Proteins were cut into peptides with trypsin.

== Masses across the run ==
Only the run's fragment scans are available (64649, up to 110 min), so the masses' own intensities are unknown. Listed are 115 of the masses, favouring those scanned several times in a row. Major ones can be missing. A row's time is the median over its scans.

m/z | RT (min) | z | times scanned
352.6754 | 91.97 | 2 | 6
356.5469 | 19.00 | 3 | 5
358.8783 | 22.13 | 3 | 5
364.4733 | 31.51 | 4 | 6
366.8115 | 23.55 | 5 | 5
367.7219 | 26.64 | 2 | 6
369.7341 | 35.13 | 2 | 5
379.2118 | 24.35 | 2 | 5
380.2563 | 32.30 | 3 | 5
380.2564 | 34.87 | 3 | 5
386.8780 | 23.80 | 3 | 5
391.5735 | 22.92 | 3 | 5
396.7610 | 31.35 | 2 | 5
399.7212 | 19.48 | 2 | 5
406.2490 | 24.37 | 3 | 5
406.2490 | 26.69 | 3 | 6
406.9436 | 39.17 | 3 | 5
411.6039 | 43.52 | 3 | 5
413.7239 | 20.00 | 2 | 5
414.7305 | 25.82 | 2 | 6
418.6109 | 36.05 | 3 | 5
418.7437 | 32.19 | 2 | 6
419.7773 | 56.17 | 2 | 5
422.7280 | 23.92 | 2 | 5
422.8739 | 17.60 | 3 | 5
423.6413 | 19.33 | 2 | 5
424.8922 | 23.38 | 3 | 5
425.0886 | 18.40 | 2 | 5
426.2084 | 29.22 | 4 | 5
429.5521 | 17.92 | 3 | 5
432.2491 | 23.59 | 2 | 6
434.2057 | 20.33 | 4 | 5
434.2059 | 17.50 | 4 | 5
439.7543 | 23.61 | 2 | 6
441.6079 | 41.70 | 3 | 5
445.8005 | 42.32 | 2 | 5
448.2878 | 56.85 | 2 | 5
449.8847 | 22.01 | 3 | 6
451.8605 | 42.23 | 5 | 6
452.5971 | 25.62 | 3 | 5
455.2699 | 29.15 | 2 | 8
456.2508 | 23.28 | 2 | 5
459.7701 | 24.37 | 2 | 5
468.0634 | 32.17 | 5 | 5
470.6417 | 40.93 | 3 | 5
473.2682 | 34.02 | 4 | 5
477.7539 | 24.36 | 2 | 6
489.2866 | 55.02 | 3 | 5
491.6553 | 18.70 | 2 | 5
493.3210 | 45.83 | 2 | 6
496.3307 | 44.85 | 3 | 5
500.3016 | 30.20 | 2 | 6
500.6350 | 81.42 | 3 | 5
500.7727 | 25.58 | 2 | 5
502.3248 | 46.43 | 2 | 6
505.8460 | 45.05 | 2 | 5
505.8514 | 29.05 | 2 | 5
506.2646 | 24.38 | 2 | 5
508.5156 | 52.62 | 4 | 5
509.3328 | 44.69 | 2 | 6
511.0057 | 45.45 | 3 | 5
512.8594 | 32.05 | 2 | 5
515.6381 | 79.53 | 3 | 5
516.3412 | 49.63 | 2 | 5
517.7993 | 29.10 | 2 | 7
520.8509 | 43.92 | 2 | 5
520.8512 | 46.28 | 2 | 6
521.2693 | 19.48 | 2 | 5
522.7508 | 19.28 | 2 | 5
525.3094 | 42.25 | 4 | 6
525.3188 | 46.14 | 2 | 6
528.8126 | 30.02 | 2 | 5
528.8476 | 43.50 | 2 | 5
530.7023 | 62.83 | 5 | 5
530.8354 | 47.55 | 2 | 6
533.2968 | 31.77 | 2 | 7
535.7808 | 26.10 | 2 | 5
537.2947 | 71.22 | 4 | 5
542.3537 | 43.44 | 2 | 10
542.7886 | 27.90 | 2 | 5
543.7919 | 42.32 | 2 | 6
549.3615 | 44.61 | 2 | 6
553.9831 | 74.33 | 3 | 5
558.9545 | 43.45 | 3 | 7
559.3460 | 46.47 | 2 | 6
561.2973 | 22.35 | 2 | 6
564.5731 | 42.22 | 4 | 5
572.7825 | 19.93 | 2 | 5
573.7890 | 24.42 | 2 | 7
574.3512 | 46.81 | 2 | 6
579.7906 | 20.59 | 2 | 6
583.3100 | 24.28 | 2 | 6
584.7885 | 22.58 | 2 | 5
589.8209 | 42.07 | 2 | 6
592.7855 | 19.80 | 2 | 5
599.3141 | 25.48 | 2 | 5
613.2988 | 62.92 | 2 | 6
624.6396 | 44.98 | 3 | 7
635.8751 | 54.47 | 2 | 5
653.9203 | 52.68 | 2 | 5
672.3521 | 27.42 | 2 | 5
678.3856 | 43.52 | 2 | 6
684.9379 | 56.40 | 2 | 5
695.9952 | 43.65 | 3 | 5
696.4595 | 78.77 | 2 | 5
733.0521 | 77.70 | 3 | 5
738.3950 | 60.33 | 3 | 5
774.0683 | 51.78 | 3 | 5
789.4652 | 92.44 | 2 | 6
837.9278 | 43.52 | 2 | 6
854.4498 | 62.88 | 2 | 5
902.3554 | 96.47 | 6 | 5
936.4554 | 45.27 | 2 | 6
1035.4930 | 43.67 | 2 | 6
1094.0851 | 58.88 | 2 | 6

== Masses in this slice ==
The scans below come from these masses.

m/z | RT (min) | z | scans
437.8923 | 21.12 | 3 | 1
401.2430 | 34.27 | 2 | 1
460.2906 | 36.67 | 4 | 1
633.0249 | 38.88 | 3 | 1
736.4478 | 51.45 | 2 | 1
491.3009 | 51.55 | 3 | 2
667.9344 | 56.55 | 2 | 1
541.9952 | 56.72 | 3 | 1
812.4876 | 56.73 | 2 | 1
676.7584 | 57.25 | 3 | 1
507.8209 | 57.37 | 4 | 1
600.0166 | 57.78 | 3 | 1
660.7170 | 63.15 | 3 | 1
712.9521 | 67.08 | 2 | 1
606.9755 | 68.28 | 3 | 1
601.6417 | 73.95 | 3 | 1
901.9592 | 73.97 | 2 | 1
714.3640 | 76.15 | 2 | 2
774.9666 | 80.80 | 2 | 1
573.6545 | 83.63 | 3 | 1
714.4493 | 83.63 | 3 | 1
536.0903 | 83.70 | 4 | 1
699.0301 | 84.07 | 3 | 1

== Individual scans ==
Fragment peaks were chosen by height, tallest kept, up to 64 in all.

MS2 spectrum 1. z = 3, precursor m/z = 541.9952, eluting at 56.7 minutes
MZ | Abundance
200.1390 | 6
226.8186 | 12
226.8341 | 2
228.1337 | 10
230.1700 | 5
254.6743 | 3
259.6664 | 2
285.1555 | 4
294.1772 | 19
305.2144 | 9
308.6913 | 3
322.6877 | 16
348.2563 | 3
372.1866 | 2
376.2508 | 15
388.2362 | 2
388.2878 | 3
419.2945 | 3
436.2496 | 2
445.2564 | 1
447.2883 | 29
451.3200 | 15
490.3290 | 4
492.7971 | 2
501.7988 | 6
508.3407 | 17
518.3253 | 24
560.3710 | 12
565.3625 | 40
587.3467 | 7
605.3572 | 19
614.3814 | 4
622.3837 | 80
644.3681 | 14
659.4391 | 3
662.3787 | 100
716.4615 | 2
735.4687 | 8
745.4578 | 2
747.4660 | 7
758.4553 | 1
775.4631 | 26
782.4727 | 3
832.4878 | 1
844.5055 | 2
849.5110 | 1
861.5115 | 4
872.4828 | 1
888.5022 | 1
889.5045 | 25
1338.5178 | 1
Peak labels: 451.3200 -> y1 +K[+304.2071] | 508.3407 -> y2 +G | 254.6743 -> y2++ | 565.3625 -> y3 +G | 622.3837 -> y4 +G | 735.4687 -> y5 +L | 849.5110 -> y6 +N | 376.2508 -> b1 +[+304.2071]-A | 447.2883 -> b2 +A | 518.3253 -> b3 +A | 605.3572 -> b4 +S | 662.3787 -> b5 +G | 775.4631 -> b6 +L | 889.5045 -> b7 +N | 832.4878 -> y6-NH3 | 501.7988 -> y8-NH3++ | 587.3467 -> b4-H2O | 644.3681 -> b5-H2O | 872.4828 -> b7-NH3 | 348.2563 -> a1 | 419.2945 -> a2 | 490.3290 -> a3 | 747.4660 -> a6 | 861.5115 -> a7 | 200.1390 -> internal LN-CO | 228.1337 -> internal LN | 285.1555 -> internal GLN | 372.1866 -> internal SGLN | 305.2144 -> whole tag
Rank 1: [+304.2071]-AAASGLNLGGGK[+304.2071]
Assignment confidence: confident, 99%

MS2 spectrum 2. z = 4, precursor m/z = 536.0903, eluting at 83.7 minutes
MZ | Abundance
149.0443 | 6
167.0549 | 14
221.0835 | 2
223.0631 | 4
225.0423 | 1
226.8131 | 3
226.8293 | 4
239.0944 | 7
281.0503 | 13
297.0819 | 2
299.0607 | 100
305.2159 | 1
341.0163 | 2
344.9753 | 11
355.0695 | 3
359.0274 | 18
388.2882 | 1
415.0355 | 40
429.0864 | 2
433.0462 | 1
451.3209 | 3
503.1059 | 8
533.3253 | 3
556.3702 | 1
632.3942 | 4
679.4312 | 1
Peak labels: 451.3209 -> y1 +K[+304.2071] | 679.4312 -> y3 +EV | 556.3702 -> y4++ +K[+304.2071] | 533.3253 -> b2 +[+304.2071]-LD | 632.3942 -> b3 +V | 305.2159 -> whole tag
Rank 1: [+304.2071]-LDVLDGLK[+304.2071]EVK[+304.2071]
Assignment confidence: fairly confident, 90%

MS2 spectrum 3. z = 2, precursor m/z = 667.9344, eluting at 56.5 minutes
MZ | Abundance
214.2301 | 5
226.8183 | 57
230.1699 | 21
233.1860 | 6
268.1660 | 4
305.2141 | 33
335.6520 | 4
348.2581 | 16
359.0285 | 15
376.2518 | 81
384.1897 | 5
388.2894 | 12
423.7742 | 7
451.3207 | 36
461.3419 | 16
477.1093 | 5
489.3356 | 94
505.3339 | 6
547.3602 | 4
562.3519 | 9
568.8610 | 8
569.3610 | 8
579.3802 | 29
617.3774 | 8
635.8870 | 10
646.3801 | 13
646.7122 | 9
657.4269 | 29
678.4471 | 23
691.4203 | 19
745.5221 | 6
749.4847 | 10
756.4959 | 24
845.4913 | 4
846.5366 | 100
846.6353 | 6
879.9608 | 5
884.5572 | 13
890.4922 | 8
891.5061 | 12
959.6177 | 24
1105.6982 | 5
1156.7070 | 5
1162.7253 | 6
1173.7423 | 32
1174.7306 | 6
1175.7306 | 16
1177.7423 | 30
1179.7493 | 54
Peak labels: 451.3207 -> y1 +K[+304.2071] | 579.3802 -> y2 +Q | 678.4471 -> y3 +V | 749.4847 -> y4 +A | 846.5366 -> y5 +P | 423.7742 -> y5++ | 959.6177 -> y6 +L | 376.2518 -> b1 +[+304.2071]-A | 489.3356 -> b2 +L | 657.4269 -> b4 +PA | 756.4959 -> b5 +V | 884.5572 -> b6 +Q | 562.3519 -> y2-NH3 | 348.2581 -> a1 | 461.3419 -> a2 | 268.1660 -> internal PAV | 305.2141 -> whole tag
Rank 1: [+304.2071]-ALPAVQK[+304.2071]
Assignment confidence: confident, 99%

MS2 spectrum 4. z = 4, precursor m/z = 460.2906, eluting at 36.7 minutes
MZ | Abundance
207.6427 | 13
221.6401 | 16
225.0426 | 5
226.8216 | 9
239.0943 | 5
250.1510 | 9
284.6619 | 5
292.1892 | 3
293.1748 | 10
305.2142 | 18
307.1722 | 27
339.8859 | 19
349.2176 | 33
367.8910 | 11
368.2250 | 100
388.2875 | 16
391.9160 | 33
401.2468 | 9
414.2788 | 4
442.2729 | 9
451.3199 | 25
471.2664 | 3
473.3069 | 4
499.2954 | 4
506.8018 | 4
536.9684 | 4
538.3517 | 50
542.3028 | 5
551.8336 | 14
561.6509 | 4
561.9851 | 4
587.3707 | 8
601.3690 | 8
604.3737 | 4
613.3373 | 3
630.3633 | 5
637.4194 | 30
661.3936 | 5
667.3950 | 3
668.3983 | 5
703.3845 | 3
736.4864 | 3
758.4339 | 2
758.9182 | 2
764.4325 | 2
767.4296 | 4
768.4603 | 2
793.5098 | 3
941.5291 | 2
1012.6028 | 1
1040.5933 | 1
Peak labels: 451.3199 -> y1 +K[+304.2071] | 538.3517 -> y2 +S | 637.4194 -> y3 +V | 736.4864 -> y4 +V | 793.5098 -> y5 +G | 442.2729 -> b1 +[+304.2071]-H | 221.6401 -> b1++ | 499.2954 -> b2 +G | 250.1510 -> b2++ | 613.3373 -> b3 +N | 307.1722 -> b3++ | 349.2176 -> b4+++ +K[+304.2071] | 551.8336 -> b5++ +G | 368.2250 -> b5+++ | 601.3690 -> b6++ +V | 401.2468 -> b6+++ | 414.2788 -> a1 | 604.3737 -> internal GNK[+304.2071] | 661.3936 -> internal GNK[+304.2071]G | 305.2142 -> whole tag
Rank 1: [+304.2071]-HGNK[+304.2071]GVVSK[+304.2071]
Assignment confidence: confident, 99%

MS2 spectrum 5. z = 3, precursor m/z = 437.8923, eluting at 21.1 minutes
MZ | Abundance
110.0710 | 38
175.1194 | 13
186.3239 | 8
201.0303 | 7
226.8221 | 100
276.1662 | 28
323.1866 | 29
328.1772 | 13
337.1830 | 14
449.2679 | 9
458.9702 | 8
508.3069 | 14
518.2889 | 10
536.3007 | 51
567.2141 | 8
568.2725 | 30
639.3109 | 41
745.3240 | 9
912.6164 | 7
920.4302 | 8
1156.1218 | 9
Peak labels: 175.1194 -> y1 +R | 276.1662 -> y2 +T | 568.2725 -> y4 +YE | 639.3109 -> y5 +A | 920.4302 -> y8 +GSH | 449.2679 -> b2 +[+304.2071]-SG | 536.3007 -> b3 +S | 337.1830 -> b4++ +H | 518.2889 -> b3-H2O | 328.1772 -> b4-H2O++ | 508.3069 -> a3 | 110.0710 -> imm(H)
Rank 1: [+304.2071]-SGSHAYETR
Assignment confidence: confident, 99%

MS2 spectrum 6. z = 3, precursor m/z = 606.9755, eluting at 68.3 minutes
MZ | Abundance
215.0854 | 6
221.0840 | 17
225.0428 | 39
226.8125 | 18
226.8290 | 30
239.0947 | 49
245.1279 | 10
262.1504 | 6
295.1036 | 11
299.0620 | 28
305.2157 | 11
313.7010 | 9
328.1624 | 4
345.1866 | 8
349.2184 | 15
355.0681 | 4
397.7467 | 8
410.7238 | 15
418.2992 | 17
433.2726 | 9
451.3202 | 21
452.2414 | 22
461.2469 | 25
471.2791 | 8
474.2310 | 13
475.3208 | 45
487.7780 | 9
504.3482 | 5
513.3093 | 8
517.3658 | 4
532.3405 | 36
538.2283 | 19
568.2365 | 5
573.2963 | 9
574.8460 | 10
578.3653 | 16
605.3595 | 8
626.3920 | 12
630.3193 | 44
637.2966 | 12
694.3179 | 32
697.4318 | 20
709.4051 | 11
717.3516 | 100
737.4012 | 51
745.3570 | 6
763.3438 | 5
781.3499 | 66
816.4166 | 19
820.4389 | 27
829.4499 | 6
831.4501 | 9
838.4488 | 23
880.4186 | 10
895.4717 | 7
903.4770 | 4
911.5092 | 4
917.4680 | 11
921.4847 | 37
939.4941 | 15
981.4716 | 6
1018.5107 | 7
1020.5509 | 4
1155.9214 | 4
Peak labels: 262.1504 -> y2 +SR | 538.2283 -> y4 +EM[+15.9949] | 637.2966 -> y5 +V | 694.3179 -> y6 +G | 781.3499 -> y7 +S | 880.4186 -> y8 +V | 981.4716 -> y9 +T | 418.2992 -> b1 +[+304.2071]-L | 475.3208 -> b2 +G | 737.4012 -> b4 +MM | 838.4488 -> b5 +T | 939.4941 -> b6 +T | 345.1866 -> y3-CH4SO | 474.2310 -> y4-CH4SO | 573.2963 -> y5-CH4SO | 630.3193 -> y6-CH4SO | 717.3516 -> y7-CH4SO | 763.3438 -> y7-H2O | 816.4166 -> y8-CH4SO | 917.4680 -> y9-CH4SO | 1018.5107 -> y10-CH4SO | 820.4389 -> b5-H2O | 921.4847 -> b6-H2O | 1020.5509 -> b7-H2O | 578.3653 -> a3 | 709.4051 -> a4 | 305.2157 -> whole tag
Rank 1: [+304.2071]-LGMMTTVSGVEM[+15.9949]SR
Assignment confidence: confident, 99%

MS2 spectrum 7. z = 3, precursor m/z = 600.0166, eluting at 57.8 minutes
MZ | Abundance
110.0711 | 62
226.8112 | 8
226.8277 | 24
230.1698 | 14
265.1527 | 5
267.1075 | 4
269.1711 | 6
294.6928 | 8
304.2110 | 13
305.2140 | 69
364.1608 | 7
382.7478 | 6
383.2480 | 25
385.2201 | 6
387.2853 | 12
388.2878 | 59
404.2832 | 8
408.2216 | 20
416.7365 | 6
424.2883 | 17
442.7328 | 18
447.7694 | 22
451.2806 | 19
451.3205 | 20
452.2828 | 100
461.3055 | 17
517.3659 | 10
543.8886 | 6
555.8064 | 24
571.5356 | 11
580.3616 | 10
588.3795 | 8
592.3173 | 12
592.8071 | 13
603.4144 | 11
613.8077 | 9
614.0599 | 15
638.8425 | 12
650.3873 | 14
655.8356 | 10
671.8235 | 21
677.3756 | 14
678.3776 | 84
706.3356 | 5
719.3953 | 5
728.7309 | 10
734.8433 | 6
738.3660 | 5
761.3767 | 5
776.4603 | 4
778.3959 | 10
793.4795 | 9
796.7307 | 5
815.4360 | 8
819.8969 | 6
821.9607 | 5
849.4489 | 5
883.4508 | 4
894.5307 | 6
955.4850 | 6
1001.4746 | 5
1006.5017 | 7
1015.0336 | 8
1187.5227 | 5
Peak labels: 451.3205 -> y1 +K[+304.2071] | 588.3795 -> y2 +H | 294.6928 -> y2++ | 776.4603 -> y4 +ST | 404.2832 -> b1 +[+304.2071]-V | 517.3659 -> b2 +I | 793.4795 -> b4 +FE | 894.5307 -> b5 +T | 110.0711 -> imm(H) | 305.2140 -> whole tag
Rank 1: [+304.2071]-VIFETQSTHK[+304.2071]
Assignment confidence: fairly confident, 90%

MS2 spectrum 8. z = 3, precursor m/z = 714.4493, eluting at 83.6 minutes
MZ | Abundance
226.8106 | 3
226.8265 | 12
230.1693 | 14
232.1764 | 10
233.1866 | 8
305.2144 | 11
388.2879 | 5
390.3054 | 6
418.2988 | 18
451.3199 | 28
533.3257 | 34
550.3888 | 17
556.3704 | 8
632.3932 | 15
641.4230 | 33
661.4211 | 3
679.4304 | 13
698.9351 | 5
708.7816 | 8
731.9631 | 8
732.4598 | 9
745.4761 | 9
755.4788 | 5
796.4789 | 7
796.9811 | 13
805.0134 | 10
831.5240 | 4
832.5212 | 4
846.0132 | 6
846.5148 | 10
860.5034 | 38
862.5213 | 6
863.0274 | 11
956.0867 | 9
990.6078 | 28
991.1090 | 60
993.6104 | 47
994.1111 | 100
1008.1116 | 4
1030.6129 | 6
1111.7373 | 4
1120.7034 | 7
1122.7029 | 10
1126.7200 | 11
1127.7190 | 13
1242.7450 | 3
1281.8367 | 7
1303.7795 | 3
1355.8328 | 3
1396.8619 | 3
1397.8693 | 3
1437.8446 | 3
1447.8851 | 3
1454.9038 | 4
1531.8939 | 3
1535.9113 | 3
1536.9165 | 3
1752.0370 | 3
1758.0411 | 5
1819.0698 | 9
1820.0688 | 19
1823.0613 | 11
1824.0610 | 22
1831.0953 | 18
Same neutral mass as scan 2, in a different charge state and at about the same time. The peaks in common include that scan's b2, b3, y1, y3 and y4++.
Peak labels: 451.3199 -> y1 +K[+304.2071] | 550.3888 -> y2 +V | 679.4304 -> y3 +E | 1111.7373 -> y4 +K[+304.2071] | 556.3704 -> y4++ | 1281.8367 -> y6 +GL | 641.4230 -> y6++ | 1396.8619 -> y7 +D | 698.9351 -> y7++ | 755.4788 -> y8++ +L | 805.0134 -> y9++ +V | 862.5213 -> y10++ +D | 418.2988 -> b1 +[+304.2071]-L | 533.3257 -> b2 +D | 632.3932 -> b3 +V | 745.4761 -> b4 +L | 860.5034 -> b5 +D | 1030.6129 -> b7 +GL | 731.9631 -> b8++ +K[+304.2071] | 796.4789 -> b9++ +E | 846.0132 -> b10++ +V | 661.4211 -> y3-H2O | 390.3054 -> a1 | 708.7816 -> p-NH3+++ | 732.4598 -> internal GLK[+304.2071]E | 305.2144 -> whole tag | 796.9811 -> b9++ iso1 | 846.5148 -> b10++ iso1 | 863.0274 -> y10++ iso1 | 1397.8693 -> y7 iso1
Rank 1: [+304.2071]-LDVLDGLK[+304.2071]EVK[+304.2071]
Assignment confidence: confident, 99%

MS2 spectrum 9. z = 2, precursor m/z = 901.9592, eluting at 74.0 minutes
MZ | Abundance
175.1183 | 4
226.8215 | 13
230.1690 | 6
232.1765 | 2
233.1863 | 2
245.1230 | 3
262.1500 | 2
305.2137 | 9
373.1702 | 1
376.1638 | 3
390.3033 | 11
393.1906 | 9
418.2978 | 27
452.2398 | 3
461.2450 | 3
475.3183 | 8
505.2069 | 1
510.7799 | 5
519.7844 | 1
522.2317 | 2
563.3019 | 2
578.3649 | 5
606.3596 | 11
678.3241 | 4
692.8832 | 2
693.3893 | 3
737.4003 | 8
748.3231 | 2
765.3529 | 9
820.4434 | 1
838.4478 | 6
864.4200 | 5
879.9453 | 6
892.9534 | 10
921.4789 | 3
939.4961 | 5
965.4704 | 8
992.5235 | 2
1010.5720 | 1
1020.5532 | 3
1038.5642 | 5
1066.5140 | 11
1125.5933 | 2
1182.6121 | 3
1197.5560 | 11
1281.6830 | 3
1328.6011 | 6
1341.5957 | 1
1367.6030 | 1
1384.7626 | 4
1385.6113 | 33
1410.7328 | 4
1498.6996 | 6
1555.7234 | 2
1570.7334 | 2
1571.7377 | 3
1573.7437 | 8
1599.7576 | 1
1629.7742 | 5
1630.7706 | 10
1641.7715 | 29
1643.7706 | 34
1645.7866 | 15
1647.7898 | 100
Against scan 6, the neutral mass is about 16.00 Da lighter. Recurring here: scan 6's b1, b2, b4, b5, b6 and y2. Shifted by that mass: that scan's y4 to 522.2317, y6 to 678.3241, y7 to 765.3529, y8 to 864.4200, y9 to 965.4704.
Peak labels: 175.1183 -> y1 +R | 262.1500 -> y2 +S | 393.1906 -> y3 +M | 522.2317 -> y4 +E | 678.3241 -> y6 +GV | 765.3529 -> y7 +S | 864.4200 -> y8 +V | 965.4704 -> y9 +T | 1066.5140 -> y10 +T | 1197.5560 -> y11 +M | 1328.6011 -> y12 +M | 1385.6113 -> y13 +G | 418.2978 -> b1 +[+304.2071]-L | 475.3183 -> b2 +G | 606.3596 -> b3 +M | 737.4003 -> b4 +M | 838.4478 -> b5 +T | 939.4961 -> b6 +T | 1038.5642 -> b7 +V | 1125.5933 -> b8 +S | 1182.6121 -> b9 +G | 1281.6830 -> b10 +V | 1410.7328 -> b11 +E | 245.1230 -> y2-NH3 | 376.1638 -> y3-NH3 | 505.2069 -> y4-NH3 | 748.3231 -> y7-NH3 | 1367.6030 -> y13-H2O | 820.4434 -> b5-H2O | 921.4789 -> b6-H2O | 1020.5532 -> b7-H2O | 390.3033 -> a1 | 578.3649 -> a3 | 1010.5720 -> a7 | 892.9534 -> p-H2O++ | 373.1702 -> internal SGVE | 305.2137 -> whole tag
Rank 1: [+304.2071]-LGMMTTVSGVEMSR
Assignment confidence: confident, 99%

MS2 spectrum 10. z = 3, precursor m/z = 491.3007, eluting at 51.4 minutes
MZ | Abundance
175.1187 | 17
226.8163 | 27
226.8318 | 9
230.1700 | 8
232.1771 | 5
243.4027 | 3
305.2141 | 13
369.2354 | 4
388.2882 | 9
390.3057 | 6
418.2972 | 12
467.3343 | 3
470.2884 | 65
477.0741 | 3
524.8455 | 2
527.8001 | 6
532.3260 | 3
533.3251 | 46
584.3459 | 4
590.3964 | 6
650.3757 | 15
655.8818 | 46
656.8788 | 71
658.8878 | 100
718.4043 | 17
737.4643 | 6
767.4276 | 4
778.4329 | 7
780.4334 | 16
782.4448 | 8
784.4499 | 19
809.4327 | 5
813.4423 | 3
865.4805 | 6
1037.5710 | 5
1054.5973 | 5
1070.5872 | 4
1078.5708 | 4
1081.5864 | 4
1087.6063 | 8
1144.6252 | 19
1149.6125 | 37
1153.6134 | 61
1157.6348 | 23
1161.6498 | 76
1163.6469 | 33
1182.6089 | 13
Peak labels: 175.1187 -> y1 +R | 470.2884 -> y5++ | 1054.5973 -> y6 +D | 527.8001 -> y6++ | 418.2972 -> b1 +[+304.2071]-I | 533.3251 -> b2 +D | 718.4043 -> b4 +AN | 865.4805 -> b5 +F | 590.3964 -> y2-NH3 | 737.4643 -> y3-NH3 | 369.2354 -> y3-NH3++ | 1037.5710 -> y6-NH3 | 390.3057 -> a1 | 305.2141 -> whole tag
Rank 1: [+304.2071]-IDANFK[+304.2071]R
Assignment confidence: confident, 98%

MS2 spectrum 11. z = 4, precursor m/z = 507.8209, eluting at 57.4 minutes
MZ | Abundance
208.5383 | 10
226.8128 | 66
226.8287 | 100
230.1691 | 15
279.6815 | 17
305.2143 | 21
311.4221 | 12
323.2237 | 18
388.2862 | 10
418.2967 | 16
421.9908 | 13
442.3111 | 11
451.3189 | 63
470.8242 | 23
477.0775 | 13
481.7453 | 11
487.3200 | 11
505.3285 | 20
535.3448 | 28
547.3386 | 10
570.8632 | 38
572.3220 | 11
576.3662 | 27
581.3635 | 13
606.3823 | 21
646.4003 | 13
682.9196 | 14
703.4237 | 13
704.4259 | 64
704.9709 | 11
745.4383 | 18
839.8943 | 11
Peak labels: 451.3189 -> y1 +K[+304.2071] | 442.3111 -> y2++ +K[+304.2071] | 470.8242 -> y3++ +G | 535.3448 -> y4++ +E | 570.8632 -> y5++ +A | 606.3823 -> y6++ +A | 418.2967 -> b1 +[+304.2071]-I | 505.3285 -> b2 +S | 576.3662 -> b3 +A | 704.4259 -> b4 +Q | 487.3200 -> b2-H2O | 305.2143 -> whole tag
Rank 1: [+304.2071]-ISAQLAAEGK[+304.2071]K[+304.2071]
Assignment confidence: confident, 99%

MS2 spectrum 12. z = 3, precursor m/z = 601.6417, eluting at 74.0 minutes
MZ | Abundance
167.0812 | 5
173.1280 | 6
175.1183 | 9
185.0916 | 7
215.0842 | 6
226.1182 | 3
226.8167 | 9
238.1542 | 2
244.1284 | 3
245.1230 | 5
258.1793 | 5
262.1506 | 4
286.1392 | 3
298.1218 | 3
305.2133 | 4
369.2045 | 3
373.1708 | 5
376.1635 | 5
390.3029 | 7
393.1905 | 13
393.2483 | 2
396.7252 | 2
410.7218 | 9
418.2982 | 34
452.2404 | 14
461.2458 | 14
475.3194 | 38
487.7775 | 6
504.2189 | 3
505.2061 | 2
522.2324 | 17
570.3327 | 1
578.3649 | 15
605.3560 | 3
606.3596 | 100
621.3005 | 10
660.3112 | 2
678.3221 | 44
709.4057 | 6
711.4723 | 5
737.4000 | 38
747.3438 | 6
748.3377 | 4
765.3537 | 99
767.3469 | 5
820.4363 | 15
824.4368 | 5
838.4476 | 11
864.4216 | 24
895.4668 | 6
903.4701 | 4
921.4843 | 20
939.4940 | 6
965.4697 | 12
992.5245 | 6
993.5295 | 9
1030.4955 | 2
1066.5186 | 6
The same neutral mass as scan 9, at another charge and at about the same time. Shared peaks include scan 9's y2, y3, y4, y6, y7, y8, y9 and y10.
Peak labels: 175.1183 -> y1 +R | 262.1506 -> y2 +S | 393.1905 -> y3 +M | 522.2324 -> y4 +E | 621.3005 -> y5 +V | 678.3221 -> y6 +G | 765.3537 -> y7 +S | 864.4216 -> y8 +V | 965.4697 -> y9 +T | 1066.5186 -> y10 +T | 418.2982 -> b1 +[+304.2071]-L | 475.3194 -> b2 +G | 606.3596 -> b3 +M | 737.4000 -> b4 +M | 838.4476 -> b5 +T | 939.4940 -> b6 +T | 245.1230 -> y2-NH3 | 376.1635 -> y3-NH3 | 504.2189 -> y4-H2O | 505.2061 -> y4-NH3 | 660.3112 -> y6-H2O | 747.3438 -> y7-H2O | 820.4363 -> b5-H2O | 921.4843 -> b6-H2O | 390.3029 -> a1 | 578.3649 -> a3 | 709.4057 -> a4 | 226.1182 -> internal VSG-H2O | 244.1284 -> internal VSG | 286.1392 -> internal GVE | 373.1708 -> internal SGVE | 305.2133 -> whole tag
Rank 1: [+304.2071]-LGMMTTVSGVEMSR
Assignment confidence: confident, 99%
Probable co-eluting peptide: [+304.2071]-LPPVVPAGPNNPLGR (3+), giving 711.4723 -> b4 | 824.4368 -> y8 | 895.4668 -> y9 | 992.5245 -> y10

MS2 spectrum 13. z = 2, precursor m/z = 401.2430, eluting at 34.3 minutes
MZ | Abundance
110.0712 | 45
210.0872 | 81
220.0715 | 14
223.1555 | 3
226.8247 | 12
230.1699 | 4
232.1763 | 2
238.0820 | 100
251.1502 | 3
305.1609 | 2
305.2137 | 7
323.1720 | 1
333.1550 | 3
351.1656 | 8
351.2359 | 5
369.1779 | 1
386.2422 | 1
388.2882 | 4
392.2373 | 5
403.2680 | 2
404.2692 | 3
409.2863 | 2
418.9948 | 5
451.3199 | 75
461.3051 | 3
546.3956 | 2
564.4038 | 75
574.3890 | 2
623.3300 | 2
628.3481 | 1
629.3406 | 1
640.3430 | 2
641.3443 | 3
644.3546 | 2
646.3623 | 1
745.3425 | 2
Peak labels: no ion series assigned
Rank 1: no reliable match

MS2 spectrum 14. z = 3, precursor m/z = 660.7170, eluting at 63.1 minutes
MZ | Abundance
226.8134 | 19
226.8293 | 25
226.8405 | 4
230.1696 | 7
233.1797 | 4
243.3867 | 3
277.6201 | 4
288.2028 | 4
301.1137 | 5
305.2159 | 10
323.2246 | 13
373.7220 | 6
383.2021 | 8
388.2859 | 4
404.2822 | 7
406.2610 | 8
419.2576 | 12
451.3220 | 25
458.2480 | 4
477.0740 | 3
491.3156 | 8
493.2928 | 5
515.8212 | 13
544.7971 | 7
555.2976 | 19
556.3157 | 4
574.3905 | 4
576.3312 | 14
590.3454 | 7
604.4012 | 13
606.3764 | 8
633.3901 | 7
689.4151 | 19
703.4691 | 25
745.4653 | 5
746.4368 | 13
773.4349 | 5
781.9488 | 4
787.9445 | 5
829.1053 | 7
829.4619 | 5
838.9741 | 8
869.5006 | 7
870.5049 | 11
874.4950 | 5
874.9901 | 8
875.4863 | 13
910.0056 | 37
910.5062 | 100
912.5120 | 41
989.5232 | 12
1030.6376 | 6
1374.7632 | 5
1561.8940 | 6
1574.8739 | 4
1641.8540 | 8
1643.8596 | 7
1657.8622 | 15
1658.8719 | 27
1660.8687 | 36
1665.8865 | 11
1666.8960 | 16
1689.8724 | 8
Peak labels: 288.2028 -> y2 +IR | 1030.6376 -> y5 +K[+304.2071]YF | 515.8212 -> y5++ | 1374.7632 -> y8 +QTD | 1574.8739 -> y10 +SL | 787.9445 -> y10++ | 406.2610 -> b1 +[+304.2071]-T | 493.2928 -> b2 +S | 606.3764 -> b3 +L | 773.4349 -> b8++ | 305.2159 -> whole tag
Rank 1: [+304.2071]-TSLQTDK[+304.2071]YFIR
Assignment confidence: fairly confident, 90%

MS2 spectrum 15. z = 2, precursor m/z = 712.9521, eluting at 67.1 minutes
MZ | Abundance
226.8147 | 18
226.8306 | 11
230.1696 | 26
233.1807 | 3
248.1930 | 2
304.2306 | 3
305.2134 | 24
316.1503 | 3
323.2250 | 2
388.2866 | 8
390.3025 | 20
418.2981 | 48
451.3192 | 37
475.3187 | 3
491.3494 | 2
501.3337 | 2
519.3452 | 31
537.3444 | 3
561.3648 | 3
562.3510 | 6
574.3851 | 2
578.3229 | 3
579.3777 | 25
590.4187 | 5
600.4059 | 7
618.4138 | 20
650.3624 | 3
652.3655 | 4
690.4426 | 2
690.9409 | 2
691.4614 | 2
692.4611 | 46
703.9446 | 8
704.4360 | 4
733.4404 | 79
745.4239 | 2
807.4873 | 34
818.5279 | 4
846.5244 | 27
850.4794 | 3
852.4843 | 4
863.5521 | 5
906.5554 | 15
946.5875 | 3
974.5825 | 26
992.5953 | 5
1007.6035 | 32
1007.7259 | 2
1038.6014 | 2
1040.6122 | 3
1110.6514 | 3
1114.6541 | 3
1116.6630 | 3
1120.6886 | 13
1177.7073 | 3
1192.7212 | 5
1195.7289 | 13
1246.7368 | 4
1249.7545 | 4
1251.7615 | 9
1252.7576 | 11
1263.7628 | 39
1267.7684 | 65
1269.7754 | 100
Peak labels: 451.3192 -> y1 +K[+304.2071] | 579.3777 -> y2 +Q | 692.4611 -> y3 +L | 807.4873 -> y4 +D | 906.5554 -> y5 +V | 1007.6035 -> y6 +T | 418.2981 -> b1 +[+304.2071]-L | 519.3452 -> b2 +T | 618.4138 -> b3 +V | 733.4404 -> b4 +D | 846.5244 -> b5 +L | 974.5825 -> b6 +Q | 561.3648 -> y2-H2O | 562.3510 -> y2-NH3 | 501.3337 -> b2-H2O | 600.4059 -> b3-H2O | 390.3025 -> a1 | 491.3494 -> a2 | 590.4187 -> a3 | 818.5279 -> a5 | 946.5875 -> a6 | 703.9446 -> p-H2O++ | 704.4360 -> p-NH3++ | 316.1503 -> internal TVD | 305.2134 -> whole tag
Rank 1: [+304.2071]-LTVDLQK[+304.2071]
Assignment confidence: confident, 99%

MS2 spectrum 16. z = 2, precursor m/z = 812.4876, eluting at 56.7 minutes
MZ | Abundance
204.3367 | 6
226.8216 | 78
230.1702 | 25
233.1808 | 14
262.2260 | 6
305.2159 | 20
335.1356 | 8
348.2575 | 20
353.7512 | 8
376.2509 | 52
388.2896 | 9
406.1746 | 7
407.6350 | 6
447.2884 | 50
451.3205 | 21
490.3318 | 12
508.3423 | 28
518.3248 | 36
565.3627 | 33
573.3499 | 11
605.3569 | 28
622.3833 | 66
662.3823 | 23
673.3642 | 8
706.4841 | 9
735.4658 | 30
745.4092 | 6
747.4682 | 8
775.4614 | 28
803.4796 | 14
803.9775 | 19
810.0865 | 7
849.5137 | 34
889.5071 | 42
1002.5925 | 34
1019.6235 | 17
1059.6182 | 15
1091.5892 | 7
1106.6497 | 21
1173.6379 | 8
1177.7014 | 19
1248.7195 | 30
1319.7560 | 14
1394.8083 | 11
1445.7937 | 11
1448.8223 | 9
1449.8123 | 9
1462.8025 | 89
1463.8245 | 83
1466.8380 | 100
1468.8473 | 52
The same neutral mass as scan 1, at another charge and at about the same time. Shared peaks include that scan's b6, b7, y1, y2, y3, y4, y5 and y6.
Peak labels: 451.3205 -> y1 +K[+304.2071] | 508.3423 -> y2 +G | 565.3627 -> y3 +G | 622.3833 -> y4 +G | 735.4658 -> y5 +L | 849.5137 -> y6 +N | 1019.6235 -> y8 +GL | 1106.6497 -> y9 +S | 1177.7014 -> y10 +A | 1248.7195 -> y11 +A | 376.2509 -> b1 +[+304.2071]-A | 447.2884 -> b2 +A | 518.3248 -> b3 +A | 605.3569 -> b4 +S | 662.3823 -> b5 +G | 775.4614 -> b6 +L | 889.5071 -> b7 +N | 1002.5925 -> b8 +L | 1059.6182 -> b9 +G | 348.2575 -> a1 | 490.3318 -> a3 | 747.4682 -> a6 | 803.4796 -> p-H2O++ | 803.9775 -> p-NH3++ | 305.2159 -> whole tag
Rank 1: [+304.2071]-AAASGLNLGGGK[+304.2071]
Assignment confidence: confident, 99%

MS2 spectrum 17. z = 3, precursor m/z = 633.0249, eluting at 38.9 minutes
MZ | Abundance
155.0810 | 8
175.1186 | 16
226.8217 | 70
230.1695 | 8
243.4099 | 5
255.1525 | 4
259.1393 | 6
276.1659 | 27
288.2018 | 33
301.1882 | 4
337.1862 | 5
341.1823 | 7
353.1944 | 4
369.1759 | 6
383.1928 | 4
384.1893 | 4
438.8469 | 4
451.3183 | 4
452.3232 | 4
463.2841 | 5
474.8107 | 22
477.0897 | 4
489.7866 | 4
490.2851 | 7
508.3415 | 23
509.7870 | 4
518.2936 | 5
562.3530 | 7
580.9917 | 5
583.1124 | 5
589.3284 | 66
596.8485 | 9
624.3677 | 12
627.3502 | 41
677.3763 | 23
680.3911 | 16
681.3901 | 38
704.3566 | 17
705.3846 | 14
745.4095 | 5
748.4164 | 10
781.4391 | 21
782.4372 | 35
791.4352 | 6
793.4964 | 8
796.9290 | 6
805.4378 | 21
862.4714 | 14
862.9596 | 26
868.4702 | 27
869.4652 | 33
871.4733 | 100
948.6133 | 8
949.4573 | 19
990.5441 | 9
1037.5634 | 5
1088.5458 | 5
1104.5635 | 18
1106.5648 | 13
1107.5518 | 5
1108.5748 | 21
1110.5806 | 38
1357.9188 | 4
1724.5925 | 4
Peak labels: 175.1186 -> y1 +R | 288.2018 -> y2 +I | 948.6133 -> y5 +VK[+304.2071]E | 474.8107 -> y5++ | 596.8485 -> y7++ +ED | 705.3846 -> b3 +[+304.2071]-RED | 353.1944 -> b3++ | 949.4573 -> b5 +ED | 805.4378 -> b8++ +VK[+304.2071]E | 796.9290 -> b8-NH3++ | 562.3530 -> a2 | 627.3502 -> p-NH3+++
Rank 1: [+304.2071]-REDEDVK[+304.2071]EIR
Assignment confidence: fairly confident, 90%

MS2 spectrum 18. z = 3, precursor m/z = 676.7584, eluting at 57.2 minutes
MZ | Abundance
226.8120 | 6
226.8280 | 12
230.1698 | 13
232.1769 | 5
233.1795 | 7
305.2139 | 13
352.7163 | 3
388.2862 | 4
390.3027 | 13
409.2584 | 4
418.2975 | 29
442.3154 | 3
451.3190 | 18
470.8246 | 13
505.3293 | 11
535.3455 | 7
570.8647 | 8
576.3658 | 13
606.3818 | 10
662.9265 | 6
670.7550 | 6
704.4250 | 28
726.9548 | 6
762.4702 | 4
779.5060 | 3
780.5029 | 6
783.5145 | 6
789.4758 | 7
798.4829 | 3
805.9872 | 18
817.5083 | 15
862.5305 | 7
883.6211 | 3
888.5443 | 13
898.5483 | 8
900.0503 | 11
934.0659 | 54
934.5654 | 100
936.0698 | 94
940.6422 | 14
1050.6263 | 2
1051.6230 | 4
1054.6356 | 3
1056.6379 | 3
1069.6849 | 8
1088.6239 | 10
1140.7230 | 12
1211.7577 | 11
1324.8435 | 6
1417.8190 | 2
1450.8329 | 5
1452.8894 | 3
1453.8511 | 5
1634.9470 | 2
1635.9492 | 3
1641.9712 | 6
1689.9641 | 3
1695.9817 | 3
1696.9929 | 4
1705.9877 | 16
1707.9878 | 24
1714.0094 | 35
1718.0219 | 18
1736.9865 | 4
Same neutral mass as scan 11, at another charge and at about the same time. Shared peaks include scan 11's b3, b4, y1, y2++, y3++, y4++, y5++ and y6++.
Peak labels: 451.3190 -> y1 +K[+304.2071] | 883.6211 -> y2 +K[+304.2071] | 442.3154 -> y2++ | 940.6422 -> y3 +G | 470.8246 -> y3++ | 1069.6849 -> y4 +E | 535.3455 -> y4++ | 1140.7230 -> y5 +A | 570.8647 -> y5++ | 1211.7577 -> y6 +A | 606.3818 -> y6++ | 1324.8435 -> y7 +L | 662.9265 -> y7++ | 1452.8894 -> y8 +Q | 726.9548 -> y8++ | 762.4702 -> y9++ +A | 805.9872 -> y10++ +S | 418.2975 -> b1 +[+304.2071]-I | 505.3293 -> b2 +S | 576.3658 -> b3 +A | 704.4250 -> b4 +Q | 817.5083 -> b5 +L | 888.5443 -> b6 +A | 1088.6239 -> b8 +AE | 789.4758 -> b10++ +GK[+304.2071] | 390.3027 -> a1 | 670.7550 -> p-H2O+++ | 305.2139 -> whole tag
Rank 1: [+304.2071]-ISAQLAAEGK[+304.2071]K[+304.2071]
Assignment confidence: confident, 99%

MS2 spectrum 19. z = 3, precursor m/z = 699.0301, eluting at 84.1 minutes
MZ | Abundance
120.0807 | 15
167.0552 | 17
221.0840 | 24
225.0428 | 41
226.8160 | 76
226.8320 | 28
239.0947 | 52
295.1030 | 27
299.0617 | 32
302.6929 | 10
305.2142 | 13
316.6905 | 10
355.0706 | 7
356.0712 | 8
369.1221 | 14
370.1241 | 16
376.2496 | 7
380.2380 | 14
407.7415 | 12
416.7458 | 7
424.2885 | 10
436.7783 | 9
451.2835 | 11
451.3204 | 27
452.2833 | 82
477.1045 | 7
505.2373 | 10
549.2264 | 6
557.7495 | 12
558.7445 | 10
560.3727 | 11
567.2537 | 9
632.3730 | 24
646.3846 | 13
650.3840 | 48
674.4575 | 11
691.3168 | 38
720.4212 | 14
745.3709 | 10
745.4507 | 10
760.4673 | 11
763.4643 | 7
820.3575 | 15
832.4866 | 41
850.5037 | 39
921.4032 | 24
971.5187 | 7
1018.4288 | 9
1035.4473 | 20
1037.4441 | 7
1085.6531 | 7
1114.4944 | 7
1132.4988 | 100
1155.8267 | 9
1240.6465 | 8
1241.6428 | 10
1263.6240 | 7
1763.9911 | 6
Peak labels: 505.2373 -> y4 | 691.3168 -> y5 +W | 820.3575 -> y6 +E | 921.4032 -> y7 +T | 1035.4473 -> y8 +N | 1132.4988 -> y9 +P | 452.2833 -> b1 +[+304.2071]-F | 650.3840 -> b3 +PT | 763.4643 -> b4 +L | 850.5037 -> b5 +S | 1018.4288 -> y8-NH3 | 1114.4944 -> y9-H2O | 557.7495 -> y9-H2O++ | 632.3730 -> b3-H2O | 745.4507 -> b4-H2O | 832.4866 -> b5-H2O | 424.2885 -> a1 | 120.0807 -> imm(F) | 305.2142 -> whole tag
Rank 1: [+304.2071]-FPTLSLPNTEWNSER
Assignment confidence: confident, 99%

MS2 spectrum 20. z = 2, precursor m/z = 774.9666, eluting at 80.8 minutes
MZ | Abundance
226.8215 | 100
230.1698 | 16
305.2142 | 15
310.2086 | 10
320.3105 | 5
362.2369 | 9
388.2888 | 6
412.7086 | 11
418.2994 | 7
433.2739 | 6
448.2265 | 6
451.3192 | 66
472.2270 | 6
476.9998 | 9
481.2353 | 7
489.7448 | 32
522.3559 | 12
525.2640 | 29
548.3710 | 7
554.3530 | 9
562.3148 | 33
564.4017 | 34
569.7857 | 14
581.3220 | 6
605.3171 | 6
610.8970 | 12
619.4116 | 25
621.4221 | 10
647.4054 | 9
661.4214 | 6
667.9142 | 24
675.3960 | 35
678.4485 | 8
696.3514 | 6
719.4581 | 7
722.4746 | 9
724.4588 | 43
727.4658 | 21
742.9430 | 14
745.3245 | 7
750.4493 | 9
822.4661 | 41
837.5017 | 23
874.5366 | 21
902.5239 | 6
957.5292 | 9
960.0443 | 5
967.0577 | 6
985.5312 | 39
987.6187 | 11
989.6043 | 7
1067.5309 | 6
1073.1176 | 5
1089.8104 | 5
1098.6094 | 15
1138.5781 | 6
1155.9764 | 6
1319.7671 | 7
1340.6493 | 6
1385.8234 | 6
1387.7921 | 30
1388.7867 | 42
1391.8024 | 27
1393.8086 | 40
Peak labels: 451.3192 -> y1 +K[+304.2071] | 564.4017 -> y2 +L | 727.4658 -> y3 +Y | 874.5366 -> y4 +F | 987.6187 -> y5 +L | 362.2369 -> b1 +[+304.2071]-G | 433.2739 -> b2 +A | 562.3148 -> b3 +E | 675.3960 -> b4 +L | 822.4661 -> b5 +F | 985.5312 -> b6 +Y | 1098.6094 -> b7 +L | 647.4054 -> a4 | 957.5292 -> a6 | 305.2142 -> whole tag
Rank 1: [+304.2071]-GAELFYLK[+304.2071]
Assignment confidence: fairly confident, 95%

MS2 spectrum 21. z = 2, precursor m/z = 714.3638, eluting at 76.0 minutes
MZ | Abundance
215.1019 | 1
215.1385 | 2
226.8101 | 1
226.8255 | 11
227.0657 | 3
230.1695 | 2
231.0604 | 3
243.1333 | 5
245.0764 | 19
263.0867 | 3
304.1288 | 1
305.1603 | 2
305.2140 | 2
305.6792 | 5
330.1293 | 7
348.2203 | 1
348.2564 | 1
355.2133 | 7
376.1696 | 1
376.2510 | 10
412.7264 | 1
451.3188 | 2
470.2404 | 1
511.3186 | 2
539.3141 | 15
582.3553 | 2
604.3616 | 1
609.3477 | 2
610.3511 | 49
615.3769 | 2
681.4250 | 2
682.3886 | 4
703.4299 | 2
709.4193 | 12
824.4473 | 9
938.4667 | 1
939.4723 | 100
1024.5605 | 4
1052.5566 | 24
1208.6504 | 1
Peak labels: 263.0867 -> y2 +ED | 376.1696 -> y3 +I | 376.2510 -> b1 +[+304.2071]-A | 539.3141 -> b2 +Y | 610.3511 -> b3 +A | 709.4193 -> b4 +V | 824.4473 -> b5 +D | 939.4723 -> b6 +D | 1052.5566 -> b7 +L | 245.0764 -> y2-H2O | 348.2564 -> a1 | 511.3186 -> a2 | 582.3553 -> a3 | 681.4250 -> a4 | 1024.5605 -> a7 | 215.1019 -> internal VD | 215.1385 -> internal IE-CO | 231.0604 -> internal DD | 243.1333 -> internal IE | 330.1293 -> internal VDD | 305.2140 -> whole tag
Rank 1: [+304.2071]-AYAVDDLIED
Assignment confidence: confident, 99%

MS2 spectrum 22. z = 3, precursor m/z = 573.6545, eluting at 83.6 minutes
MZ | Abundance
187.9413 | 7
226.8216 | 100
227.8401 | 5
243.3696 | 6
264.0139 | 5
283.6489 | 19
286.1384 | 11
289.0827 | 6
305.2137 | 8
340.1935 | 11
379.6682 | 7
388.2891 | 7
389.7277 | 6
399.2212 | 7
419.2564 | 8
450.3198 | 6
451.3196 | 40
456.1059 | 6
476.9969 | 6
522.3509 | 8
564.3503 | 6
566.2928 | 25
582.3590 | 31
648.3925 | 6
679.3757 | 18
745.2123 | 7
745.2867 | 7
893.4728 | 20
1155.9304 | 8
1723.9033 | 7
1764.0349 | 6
Peak labels: 451.3196 -> y1 +K[+304.2071] | 582.3590 -> y2 +M | 419.2564 -> b1 +[+304.2071]-N | 566.2928 -> b2 +M[+15.9949] | 679.3757 -> b3 +L | 893.4728 -> b5 +VD | 564.3503 -> y2-H2O | 305.2137 -> whole tag
Rank 1: [+304.2071]-NM[+15.9949]LVDMIMK[+304.2071]
Assignment confidence: confident, 99%

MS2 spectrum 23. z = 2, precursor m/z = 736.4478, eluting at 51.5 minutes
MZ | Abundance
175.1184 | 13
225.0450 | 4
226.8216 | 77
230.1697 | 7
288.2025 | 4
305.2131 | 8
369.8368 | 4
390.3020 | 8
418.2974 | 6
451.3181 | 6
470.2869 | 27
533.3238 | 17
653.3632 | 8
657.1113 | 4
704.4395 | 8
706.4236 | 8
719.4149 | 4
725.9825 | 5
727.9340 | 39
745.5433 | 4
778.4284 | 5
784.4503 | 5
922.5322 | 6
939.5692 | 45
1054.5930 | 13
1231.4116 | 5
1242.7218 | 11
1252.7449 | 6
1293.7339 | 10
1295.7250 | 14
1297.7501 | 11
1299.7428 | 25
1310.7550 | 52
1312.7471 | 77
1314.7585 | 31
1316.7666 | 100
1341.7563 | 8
The same neutral mass as scan 10, at another charge and at about the same time. Recurring here: that scan's b1, b2, y1, y5++ and y6.
Peak labels: 175.1184 -> y1 +R | 939.5692 -> y5 | 470.2869 -> y5++ | 1054.5930 -> y6 +D | 418.2974 -> b1 +[+304.2071]-I | 533.3238 -> b2 +D | 922.5322 -> y5-NH3 | 390.3020 -> a1 | 727.9340 -> p-NH3++ | 305.2131 -> whole tag
Rank 1: [+304.2071]-IDANFK[+304.2071]R
Assignment confidence: leaning, 80%
Also possible: another sequence or form [doubtful, 20%]

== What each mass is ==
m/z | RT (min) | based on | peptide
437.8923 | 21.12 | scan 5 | [+304.2071]-SGSHAYETR
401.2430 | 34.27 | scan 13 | unassigned
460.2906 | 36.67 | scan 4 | [+304.2071]-HGNK[+304.2071]GVVSK[+304.2071]
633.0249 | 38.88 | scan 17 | [+304.2071]-REDEDVK[+304.2071]EIR
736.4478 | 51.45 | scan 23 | [+304.2071]-IDANFK[+304.2071]R (uncertain)
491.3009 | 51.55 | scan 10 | [+304.2071]-IDANFK[+304.2071]R
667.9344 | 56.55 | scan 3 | [+304.2071]-ALPAVQK[+304.2071]
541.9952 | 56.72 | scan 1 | [+304.2071]-AAASGLNLGGGK[+304.2071]
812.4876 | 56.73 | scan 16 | [+304.2071]-AAASGLNLGGGK[+304.2071]
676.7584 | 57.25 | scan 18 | [+304.2071]-ISAQLAAEGK[+304.2071]K[+304.2071]
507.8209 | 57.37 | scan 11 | [+304.2071]-ISAQLAAEGK[+304.2071]K[+304.2071]
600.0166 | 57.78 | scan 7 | [+304.2071]-VIFETQSTHK[+304.2071]
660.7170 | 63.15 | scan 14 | [+304.2071]-TSLQTDK[+304.2071]YFIR
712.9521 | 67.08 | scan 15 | [+304.2071]-LTVDLQK[+304.2071]
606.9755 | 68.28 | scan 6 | [+304.2071]-LGMMTTVSGVEM[+15.9949]SR
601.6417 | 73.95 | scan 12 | [+304.2071]-LGMMTTVSGVEMSR
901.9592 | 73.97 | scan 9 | [+304.2071]-LGMMTTVSGVEMSR
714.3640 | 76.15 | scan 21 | [+304.2071]-AYAVDDLIED
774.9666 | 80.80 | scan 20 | [+304.2071]-GAELFYLK[+304.2071]
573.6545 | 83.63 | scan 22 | [+304.2071]-NM[+15.9949]LVDMIMK[+304.2071]
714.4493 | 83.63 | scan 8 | [+304.2071]-LDVLDGLK[+304.2071]EVK[+304.2071]
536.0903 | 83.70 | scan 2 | [+304.2071]-LDVLDGLK[+304.2071]EVK[+304.2071]
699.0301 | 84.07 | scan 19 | [+304.2071]-FPTLSLPNTEWNSER